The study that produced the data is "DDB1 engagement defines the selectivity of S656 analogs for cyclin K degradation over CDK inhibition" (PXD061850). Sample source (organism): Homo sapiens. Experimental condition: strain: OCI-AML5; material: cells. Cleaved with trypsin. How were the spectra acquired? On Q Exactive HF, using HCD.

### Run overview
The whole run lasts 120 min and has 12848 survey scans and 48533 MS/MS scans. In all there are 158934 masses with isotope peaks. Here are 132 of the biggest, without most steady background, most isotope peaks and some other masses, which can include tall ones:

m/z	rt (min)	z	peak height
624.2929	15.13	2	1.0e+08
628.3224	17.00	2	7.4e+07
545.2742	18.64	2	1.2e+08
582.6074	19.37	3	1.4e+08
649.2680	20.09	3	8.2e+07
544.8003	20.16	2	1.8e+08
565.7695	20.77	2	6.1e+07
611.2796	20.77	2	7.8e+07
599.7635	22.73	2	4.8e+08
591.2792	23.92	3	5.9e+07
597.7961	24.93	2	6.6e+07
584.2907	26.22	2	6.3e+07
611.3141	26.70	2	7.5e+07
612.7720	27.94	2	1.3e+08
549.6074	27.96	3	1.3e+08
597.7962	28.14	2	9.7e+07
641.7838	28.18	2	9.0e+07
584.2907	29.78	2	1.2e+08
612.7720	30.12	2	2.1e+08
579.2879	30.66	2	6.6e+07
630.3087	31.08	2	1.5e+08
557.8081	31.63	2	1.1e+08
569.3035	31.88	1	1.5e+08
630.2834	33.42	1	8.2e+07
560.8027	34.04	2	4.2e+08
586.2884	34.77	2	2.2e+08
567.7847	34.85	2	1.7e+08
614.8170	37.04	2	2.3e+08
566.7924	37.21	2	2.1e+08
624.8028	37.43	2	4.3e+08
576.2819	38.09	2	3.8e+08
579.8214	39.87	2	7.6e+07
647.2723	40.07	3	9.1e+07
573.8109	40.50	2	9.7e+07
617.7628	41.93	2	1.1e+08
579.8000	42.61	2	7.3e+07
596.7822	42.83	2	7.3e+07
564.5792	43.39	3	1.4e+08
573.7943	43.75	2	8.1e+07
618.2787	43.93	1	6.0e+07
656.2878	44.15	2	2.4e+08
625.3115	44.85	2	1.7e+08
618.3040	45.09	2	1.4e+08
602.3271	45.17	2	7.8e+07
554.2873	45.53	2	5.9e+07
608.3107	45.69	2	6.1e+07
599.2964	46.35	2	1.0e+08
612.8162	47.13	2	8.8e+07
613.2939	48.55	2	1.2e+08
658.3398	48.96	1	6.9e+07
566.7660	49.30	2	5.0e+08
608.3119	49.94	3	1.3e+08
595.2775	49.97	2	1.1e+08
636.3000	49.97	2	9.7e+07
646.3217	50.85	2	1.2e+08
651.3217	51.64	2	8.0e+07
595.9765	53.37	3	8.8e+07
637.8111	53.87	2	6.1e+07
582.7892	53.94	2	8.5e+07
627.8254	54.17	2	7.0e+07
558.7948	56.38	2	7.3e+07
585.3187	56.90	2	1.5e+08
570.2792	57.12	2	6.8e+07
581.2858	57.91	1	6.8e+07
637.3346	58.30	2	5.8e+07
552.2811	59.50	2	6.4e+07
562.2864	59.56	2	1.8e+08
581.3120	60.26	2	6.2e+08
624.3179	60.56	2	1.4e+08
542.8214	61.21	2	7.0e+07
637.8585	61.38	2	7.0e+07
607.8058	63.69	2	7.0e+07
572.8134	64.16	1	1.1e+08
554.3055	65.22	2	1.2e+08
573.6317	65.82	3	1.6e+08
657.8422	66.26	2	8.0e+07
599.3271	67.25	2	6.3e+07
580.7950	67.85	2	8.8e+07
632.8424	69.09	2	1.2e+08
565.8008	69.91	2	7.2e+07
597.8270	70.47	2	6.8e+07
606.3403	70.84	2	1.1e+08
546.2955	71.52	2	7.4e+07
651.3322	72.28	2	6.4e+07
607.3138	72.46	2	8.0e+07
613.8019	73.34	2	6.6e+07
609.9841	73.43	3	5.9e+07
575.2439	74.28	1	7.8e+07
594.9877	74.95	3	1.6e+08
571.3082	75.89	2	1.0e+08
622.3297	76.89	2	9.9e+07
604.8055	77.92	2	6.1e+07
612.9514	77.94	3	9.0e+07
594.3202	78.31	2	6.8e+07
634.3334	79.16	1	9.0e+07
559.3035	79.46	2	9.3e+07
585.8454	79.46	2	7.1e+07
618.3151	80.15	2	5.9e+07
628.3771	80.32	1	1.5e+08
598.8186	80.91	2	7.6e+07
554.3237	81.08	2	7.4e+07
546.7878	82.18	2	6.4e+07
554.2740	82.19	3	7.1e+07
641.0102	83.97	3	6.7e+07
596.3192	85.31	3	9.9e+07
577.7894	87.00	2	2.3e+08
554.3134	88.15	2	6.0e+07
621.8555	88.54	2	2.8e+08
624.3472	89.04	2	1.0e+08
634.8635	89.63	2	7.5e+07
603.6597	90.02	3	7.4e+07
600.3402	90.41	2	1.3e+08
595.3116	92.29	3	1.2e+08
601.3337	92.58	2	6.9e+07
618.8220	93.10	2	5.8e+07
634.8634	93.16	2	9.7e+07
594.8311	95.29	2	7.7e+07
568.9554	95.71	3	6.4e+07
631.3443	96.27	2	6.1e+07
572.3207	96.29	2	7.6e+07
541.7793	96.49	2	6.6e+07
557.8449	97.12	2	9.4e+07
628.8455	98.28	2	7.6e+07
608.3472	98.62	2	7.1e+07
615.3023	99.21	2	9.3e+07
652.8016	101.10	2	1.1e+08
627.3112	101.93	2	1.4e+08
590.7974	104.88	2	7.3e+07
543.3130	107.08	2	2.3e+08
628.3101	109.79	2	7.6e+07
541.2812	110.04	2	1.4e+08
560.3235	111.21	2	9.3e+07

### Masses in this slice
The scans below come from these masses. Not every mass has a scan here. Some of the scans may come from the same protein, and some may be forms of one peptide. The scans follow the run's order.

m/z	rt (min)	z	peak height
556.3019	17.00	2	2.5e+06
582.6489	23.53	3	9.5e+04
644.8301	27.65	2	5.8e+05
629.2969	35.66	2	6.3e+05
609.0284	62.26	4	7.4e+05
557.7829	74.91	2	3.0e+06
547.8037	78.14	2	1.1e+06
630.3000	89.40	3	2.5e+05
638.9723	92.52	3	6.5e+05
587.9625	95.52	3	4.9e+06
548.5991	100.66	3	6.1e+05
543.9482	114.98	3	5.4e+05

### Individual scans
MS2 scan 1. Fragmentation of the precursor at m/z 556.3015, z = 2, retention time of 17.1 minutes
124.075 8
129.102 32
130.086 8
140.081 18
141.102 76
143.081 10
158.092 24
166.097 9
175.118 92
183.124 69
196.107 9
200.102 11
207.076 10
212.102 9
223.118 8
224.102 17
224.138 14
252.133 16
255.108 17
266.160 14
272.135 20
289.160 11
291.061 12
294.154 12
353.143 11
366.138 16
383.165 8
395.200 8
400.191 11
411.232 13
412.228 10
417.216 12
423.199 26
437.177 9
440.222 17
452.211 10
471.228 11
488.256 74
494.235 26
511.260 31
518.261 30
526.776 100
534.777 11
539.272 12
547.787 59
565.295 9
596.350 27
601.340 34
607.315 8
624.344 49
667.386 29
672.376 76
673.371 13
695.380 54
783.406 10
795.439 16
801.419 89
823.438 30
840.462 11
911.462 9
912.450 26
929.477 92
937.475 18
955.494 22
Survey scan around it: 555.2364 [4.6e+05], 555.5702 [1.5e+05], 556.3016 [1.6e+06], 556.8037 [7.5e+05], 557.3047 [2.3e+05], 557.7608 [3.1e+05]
Ions assigned: 175.118: y1; 929.477: y8; 801.419: y7; 672.376: y6; 488.256: y4; 183.124: b1; 547.787: precursor-NH3++; 695.380: b6; 624.344: b5; 601.340: y5; 511.260: b4; 823.438: b7; 667.386: a6; 596.350: a5; 912.450: y8-NH3; 423.199: b3-NH3; 494.235: b4-NH3; 158.092: y1-NH3; 272.135: y2-NH3; 937.475: b8; 440.222: b3; 795.439: a7; 417.216: y3; 294.154: b2-NH3; 289.160: y2; 471.228: y4-NH3; 200.102: internal AQ; 400.191: y3-NH3; 783.406: y7-H2O; 412.228: b7++; 911.462: y8-H2O; 607.315: b5-NH3
Interpretation: (+26)-RQEAIAQNR 90%
Protein: Pre-mRNA-processing-splicing factor 8 (PRPF8, Q6P2Q9)

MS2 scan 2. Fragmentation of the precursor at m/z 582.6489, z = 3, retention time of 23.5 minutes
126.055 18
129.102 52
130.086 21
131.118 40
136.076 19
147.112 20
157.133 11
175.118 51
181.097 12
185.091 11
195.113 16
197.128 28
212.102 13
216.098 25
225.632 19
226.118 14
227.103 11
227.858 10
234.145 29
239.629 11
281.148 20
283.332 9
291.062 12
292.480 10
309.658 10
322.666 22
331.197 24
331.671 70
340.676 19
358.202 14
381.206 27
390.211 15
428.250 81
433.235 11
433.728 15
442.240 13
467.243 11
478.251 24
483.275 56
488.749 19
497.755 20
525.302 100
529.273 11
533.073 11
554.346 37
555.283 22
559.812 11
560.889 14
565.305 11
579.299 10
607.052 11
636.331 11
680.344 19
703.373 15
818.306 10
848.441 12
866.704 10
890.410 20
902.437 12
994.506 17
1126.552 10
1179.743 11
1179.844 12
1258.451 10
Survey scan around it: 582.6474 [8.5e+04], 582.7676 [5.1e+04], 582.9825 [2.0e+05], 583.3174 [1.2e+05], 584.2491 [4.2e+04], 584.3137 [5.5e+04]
Ions assigned: 525.302: y5; 428.250: y4; 331.671: b6-H2O++; 129.102: y1-H2O; 234.145: y2; 381.206: b7-H2O++; 216.098: internal SQ; 478.251: b4; 331.197: y3; 130.086: y1-NH3; 147.112: y1; 281.148: b5-H2O++; 497.755: b9++; 340.676: b6++; 488.749: b9-H2O++; 680.344: b6; 994.506: b9; 195.113: internal PP; 433.728: b8++; 703.373: y13++; 390.211: b7++; 226.118: internal QP; 848.441: b8-H2O; 185.091: internal PS; 239.629: b4++; 636.331: y6-NH3; 579.299: b5
Interpretation: (+26)-RGTHTTVSQVQPPPSK 75% or another sequence or form 25%
Protein: NCK-interacting protein with SH3 domain (NCKIPSD, Q9NZQ3), if the peptide is right

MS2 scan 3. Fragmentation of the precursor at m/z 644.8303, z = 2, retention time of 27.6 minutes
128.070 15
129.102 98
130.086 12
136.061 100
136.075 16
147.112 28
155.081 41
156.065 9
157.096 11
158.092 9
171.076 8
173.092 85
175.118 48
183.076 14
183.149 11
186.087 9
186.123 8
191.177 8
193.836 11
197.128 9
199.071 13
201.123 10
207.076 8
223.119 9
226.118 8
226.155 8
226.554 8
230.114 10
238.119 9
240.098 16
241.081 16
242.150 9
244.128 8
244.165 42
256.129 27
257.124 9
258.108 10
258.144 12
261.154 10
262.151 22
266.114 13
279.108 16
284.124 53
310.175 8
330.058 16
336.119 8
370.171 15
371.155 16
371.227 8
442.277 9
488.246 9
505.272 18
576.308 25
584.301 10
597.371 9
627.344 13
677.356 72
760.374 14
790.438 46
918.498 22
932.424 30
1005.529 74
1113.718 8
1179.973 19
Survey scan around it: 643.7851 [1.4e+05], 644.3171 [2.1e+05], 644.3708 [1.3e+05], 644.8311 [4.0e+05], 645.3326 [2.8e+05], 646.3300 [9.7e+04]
Ions assigned: 1005.529: y9; 677.356: y6; 284.124: b2; 175.118: y1; 790.438: y7; 256.129: a2; 576.308: y5; 918.498: y8; 505.272: y4; 371.155: b3; 128.070: a1; 266.114: b2-H2O; 488.246: y4-NH3; 158.092: y1-NH3; 156.065: b1
Interpretation: (+26)-EQSQLTATQTR 85% or another sequence or form 15%
Protein: Pre-mRNA-processing-splicing factor 8 (PRPF8, Q6P2Q9)

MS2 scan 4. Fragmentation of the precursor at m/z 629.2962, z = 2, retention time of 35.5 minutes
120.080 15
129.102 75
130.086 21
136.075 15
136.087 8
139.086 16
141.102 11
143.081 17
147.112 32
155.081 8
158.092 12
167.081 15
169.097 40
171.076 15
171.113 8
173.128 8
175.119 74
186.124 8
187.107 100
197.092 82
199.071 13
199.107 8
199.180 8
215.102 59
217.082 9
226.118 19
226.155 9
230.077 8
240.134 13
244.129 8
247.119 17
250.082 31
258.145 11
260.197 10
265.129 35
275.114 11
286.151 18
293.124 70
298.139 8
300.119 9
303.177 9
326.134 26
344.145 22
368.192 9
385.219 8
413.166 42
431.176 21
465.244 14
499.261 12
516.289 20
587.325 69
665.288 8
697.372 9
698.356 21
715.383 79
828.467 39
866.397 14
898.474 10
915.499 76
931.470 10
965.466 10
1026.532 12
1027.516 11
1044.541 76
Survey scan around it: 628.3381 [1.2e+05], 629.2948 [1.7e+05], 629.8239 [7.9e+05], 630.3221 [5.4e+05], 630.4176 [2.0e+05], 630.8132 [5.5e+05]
Ions assigned: 129.102: y1-H2O; 293.124: b2; 265.129: a2; 147.112: y1; 130.086: y1-NH3; 120.080: F immonium; 465.244: y4; 866.397: y8; 275.114: b2-H2O; 965.466: y9; 665.288: b6; 244.129: y2-NH3
Interpretation: (+26)-EHVGTDQFGNK 40% or another sequence or form 60%
Protein: NADH dehydrogenase [ubiquinone] 1 alpha subcomplex assembly factor 2 (NDUFAF2, Q8N183), if the peptide is right

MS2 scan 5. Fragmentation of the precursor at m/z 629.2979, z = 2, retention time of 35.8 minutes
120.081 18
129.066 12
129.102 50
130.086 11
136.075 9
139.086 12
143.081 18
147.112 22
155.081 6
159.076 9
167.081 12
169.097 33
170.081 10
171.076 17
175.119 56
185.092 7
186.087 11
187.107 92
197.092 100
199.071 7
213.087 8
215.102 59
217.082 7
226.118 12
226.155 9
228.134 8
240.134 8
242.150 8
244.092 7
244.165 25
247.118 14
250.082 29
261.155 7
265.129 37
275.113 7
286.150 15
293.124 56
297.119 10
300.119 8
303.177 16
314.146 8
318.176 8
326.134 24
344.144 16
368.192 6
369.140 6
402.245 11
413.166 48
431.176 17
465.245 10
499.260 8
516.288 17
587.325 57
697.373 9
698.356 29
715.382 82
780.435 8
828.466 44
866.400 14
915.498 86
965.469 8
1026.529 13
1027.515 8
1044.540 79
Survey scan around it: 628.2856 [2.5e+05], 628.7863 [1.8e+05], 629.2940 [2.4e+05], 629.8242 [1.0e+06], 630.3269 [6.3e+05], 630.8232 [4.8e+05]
Ions assigned: none
Interpretation: not identified

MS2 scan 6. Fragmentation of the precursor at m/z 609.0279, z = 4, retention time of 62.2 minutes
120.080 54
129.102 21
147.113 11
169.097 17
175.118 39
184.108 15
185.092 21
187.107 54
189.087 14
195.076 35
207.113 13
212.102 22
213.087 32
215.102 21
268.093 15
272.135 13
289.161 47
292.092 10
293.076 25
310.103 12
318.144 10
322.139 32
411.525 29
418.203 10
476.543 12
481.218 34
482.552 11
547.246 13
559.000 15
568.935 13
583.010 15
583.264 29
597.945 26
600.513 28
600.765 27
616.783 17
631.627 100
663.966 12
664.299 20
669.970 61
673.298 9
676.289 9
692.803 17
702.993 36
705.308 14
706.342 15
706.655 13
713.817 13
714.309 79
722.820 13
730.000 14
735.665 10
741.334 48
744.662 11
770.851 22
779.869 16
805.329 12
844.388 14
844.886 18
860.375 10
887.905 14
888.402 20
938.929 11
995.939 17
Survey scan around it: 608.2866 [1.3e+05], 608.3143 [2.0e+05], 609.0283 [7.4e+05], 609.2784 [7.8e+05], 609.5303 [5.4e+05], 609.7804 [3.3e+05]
Ions assigned: 631.627: y15+++; 714.309: y11-NH3++; 669.970: y16+++; 187.107: internal DV-CO; 120.080: F immonium; 741.334: y18+++; 289.161: y2; 175.118: y1; 702.993: y17+++; 195.076: b2-NH3; 481.218: y7++; 213.087: internal PD; 411.525: y9+++; 597.945: y14+++; 770.851: y12-NH3++; 212.102: b2; 215.102: internal DV; 185.092: internal PD-CO; 888.402: y14-NH3++ isotope; 844.886: y13-NH3++ isotope; 616.783: y9++; 995.939: y16-NH3++; 184.108: a2; 189.087: internal TS; 844.388: y13-NH3++; 887.905: y14-NH3++; 713.817: y11-H2O++; 272.135: y2-NH3; 568.935: y13+++; 722.820: y11++; 547.246: y4; 310.103: b3-NH3; 805.329: y6; 418.203: y3; 676.289: y5
Interpretation: NPDVDTSFLPDRDREEEENR 99%
Protein: Protein FAM50A (FAM50A, Q14320) (or a close relative)

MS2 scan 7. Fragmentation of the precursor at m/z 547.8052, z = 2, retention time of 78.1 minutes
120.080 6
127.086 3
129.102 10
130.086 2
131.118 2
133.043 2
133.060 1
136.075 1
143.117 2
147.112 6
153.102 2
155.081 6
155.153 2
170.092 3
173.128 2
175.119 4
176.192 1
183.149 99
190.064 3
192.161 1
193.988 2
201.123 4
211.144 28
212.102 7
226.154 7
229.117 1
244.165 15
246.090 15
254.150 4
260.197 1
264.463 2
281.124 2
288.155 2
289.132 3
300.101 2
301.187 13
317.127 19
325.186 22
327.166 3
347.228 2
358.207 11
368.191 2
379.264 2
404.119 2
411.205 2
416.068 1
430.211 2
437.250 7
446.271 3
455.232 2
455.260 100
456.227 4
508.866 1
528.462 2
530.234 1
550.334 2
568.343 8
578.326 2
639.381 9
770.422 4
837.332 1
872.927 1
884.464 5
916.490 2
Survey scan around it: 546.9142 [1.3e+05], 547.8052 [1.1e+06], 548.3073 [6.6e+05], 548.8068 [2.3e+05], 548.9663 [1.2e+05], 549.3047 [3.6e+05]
Ions assigned: 455.260: y5; 183.149: a2; 211.144: b2; 325.186: b3; 317.127: internal NMA; 246.090: internal NM; 244.165: y2; 301.187: y3; 358.207: y4; 129.102: y1-H2O; 639.381: y7; 568.343: y6; 226.154: y2-H2O; 212.102: internal PGG; 147.112: y1; 155.081: internal PG; 884.464: y9; 456.227: b4; 770.422: y8; 127.086: internal PG-CO; 130.086: y1-NH3; 430.211: internal LNMA
Interpretation: (+26)-ALNMAIPGGPK 90%
Protein: Pre-mRNA-processing-splicing factor 8 (PRPF8, Q6P2Q9)

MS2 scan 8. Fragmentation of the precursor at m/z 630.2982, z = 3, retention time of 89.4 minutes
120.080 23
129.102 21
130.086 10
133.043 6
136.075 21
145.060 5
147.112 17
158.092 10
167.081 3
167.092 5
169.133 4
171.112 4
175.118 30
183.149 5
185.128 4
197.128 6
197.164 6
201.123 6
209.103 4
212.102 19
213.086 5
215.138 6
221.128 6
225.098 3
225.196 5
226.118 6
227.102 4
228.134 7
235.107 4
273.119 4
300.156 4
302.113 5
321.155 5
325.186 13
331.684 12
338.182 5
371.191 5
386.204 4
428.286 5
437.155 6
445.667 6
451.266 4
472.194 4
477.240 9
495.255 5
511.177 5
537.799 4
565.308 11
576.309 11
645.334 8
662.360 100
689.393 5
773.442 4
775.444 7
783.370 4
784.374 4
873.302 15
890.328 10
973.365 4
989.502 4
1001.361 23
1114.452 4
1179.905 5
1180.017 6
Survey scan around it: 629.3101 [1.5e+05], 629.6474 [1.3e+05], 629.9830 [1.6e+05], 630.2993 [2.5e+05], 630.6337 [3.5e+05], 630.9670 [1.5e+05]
Ions assigned: 662.360: y5; 175.118: y1; 1001.361: b9; 136.075: Y immonium; 212.102: internal PN; 873.302: b8; 325.186: internal IPN; 331.684: y5++; 565.308: y4; 158.092: y1-NH3; 645.334: y5-NH3; 775.444: y6; 228.134: internal NL; 437.155: b8++; 321.155: y2-NH3; 145.060: b2; 338.182: y2; 511.177: internal HEED; 973.365: a9; 1114.452: b10; 451.266: y3; 225.098: internal SH
Interpretation: SGMSHEEDQLIPNLYR 99%
Protein: Pre-mRNA-processing-splicing factor 8 (PRPF8, Q6P2Q9)

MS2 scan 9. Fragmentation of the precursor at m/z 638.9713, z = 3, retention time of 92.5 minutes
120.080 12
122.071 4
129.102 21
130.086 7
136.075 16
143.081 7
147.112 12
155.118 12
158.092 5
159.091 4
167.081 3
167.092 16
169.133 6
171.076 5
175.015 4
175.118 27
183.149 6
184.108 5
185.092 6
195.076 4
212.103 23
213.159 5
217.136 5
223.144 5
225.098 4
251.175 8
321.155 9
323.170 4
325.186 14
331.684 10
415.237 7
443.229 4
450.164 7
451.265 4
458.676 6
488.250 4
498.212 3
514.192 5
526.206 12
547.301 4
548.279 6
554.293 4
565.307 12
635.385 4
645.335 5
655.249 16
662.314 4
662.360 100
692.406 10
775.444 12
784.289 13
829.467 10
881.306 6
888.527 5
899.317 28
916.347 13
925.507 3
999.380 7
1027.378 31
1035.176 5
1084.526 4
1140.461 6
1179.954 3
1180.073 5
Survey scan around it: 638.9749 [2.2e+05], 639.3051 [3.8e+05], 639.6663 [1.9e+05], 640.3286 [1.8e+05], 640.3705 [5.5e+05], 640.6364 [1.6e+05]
Against scan 8, this peptide measures about 26.02 Da heavier. Recurring here: scan 8's y1, y3, y4, y5, y5++ and y6. Moved by the same mass, divided by the ion's charge: scan 8's b2 to 171.076, b8 to 899.317, b8++ to 450.164, b9 to 1027.378, b10 to 1140.461.
Ions assigned: 662.360: y5; 1027.378: b9; 899.317: b8; 175.118: y1; 212.103: internal PN; 136.075: Y immonium; 655.249: b6; 325.186: internal IPN; 784.289: b7; 565.307: y4; 775.444: y6; 526.206: b5; 331.684: y5++; 321.155: y2-NH3; 450.164: b8++; 999.380: a9; 143.081: a2; 1140.461: b10; 548.279: y4-NH3; 881.306: b8-H2O; 184.108: internal PN-CO; 645.335: y5-NH3; 888.527: y7; 171.076: b2; 514.192: b9++; 158.092: y1-NH3; 451.265: y3; 488.250: internal PNLY; 323.170: y5-NH3++; 225.098: internal SH; 547.301: y4-H2O; 498.212: a5
Interpretation: (+26)-SGMSHEEDQLIPNLYR 85% or another sequence or form 15%
Protein: Pre-mRNA-processing-splicing factor 8 (PRPF8, Q6P2Q9)

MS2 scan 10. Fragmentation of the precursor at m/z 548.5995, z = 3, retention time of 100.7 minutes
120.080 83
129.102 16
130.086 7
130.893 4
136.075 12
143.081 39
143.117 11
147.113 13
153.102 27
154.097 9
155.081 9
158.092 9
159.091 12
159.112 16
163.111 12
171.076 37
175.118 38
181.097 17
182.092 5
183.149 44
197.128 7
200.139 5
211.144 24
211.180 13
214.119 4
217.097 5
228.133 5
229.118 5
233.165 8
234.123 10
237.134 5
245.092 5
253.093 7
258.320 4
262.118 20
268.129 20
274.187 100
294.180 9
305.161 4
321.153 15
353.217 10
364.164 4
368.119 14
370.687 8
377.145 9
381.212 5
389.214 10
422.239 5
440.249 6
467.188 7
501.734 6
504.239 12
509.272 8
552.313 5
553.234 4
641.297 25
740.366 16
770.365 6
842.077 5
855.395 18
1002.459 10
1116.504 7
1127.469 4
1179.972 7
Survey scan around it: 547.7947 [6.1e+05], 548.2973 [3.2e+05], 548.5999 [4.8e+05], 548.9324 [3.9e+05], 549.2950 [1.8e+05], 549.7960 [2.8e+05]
Ions assigned: 274.187: y2; 120.080: F immonium; 183.149: internal PL-CO; 143.081: a2; 175.118: y1; 171.076: b2; 641.297: y5; 211.144: internal PL; 262.118: internal FN; 268.129: b3; 855.395: y7; 740.366: y6; 321.153: y5++; 368.119: internal HDD; 504.239: y4; 389.214: y3; 234.123: internal FN-CO; 353.217: a4; 1002.459: y8; 155.081: internal GP; 158.092: y1-NH3; 377.145: internal NFD; 370.687: y6++; 467.188: internal DVHD; 1116.504: y9; 253.093: internal HD; 501.734: y8++; 381.212: b4; 237.134: internal VH
Interpretation: (+26)-SGPLFNFDVHDDVR 90%
Protein: Protein FAM50A (FAM50A, Q14320)

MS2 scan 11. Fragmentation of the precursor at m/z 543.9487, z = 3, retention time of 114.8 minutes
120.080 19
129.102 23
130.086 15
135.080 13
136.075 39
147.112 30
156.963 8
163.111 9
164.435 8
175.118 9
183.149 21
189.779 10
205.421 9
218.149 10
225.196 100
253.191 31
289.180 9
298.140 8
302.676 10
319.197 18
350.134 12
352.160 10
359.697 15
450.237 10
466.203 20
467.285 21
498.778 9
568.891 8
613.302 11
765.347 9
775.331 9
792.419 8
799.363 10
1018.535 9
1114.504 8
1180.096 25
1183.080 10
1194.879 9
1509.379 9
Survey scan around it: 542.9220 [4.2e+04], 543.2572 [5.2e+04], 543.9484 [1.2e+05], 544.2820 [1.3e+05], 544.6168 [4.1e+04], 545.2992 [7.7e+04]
Ions assigned: 225.196: a2; 136.075: Y immonium; 253.191: b2; 147.112: y1; 129.102: y1-H2O; 467.285: b4; 466.203: internal VDHN; 319.197: y3; 130.086: y1-NH3; 359.697: b6++; 350.134: internal ADY; 613.302: y5; 218.149: y2; 450.237: y4; 302.676: b5++; 799.363: y7; 352.160: internal VDH
Interpretation: (+26)-LIVDHNIADYMTAK 90%
Protein: Pre-mRNA-processing-splicing factor 8 (PRPF8, Q6P2Q9)

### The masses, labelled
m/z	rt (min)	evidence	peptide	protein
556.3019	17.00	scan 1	(+26)-RQEAIAQNR	PRPF8
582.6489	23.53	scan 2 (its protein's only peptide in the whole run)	(+26)-RGTHTTVSQVQPPPSK (uncertain)	NCKIPSD, if the peptide is right (rests on one peptide)
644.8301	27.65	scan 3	(+26)-EQSQLTATQTR	PRPF8
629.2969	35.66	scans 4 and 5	(+26)-EHVGTDQFGNK (only a guess)	NDUFAF2, if the peptide is right
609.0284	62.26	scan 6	NPDVDTSFLPDRDREEEENR	FAM50A (or a close relative)
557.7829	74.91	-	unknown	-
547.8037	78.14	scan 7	(+26)-ALNMAIPGGPK	PRPF8
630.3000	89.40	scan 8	SGMSHEEDQLIPNLYR	PRPF8
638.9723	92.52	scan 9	(+26)-SGMSHEEDQLIPNLYR	PRPF8
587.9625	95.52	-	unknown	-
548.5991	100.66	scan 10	(+26)-SGPLFNFDVHDDVR	FAM50A
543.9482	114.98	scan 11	(+26)-LIVDHNIADYMTAK	PRPF8

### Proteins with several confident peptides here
- Scans 1, 3, 7, 8, 9 and 11: 5 peptides of Pre-mRNA-processing-splicing factor 8 (PRPF8, Q6P2Q9). These scans cover residues 268-278, 999-1012, 1355-1370, 1393-1401 and 2035-2045 of its 2335 residues.
- Scans 6 and 10: 2 peptides of Protein FAM50A (FAM50A, Q14320). These scans cover residues 159-178 and 276-289 of its 339 residues. 1 of the peptides could also come from a close relative.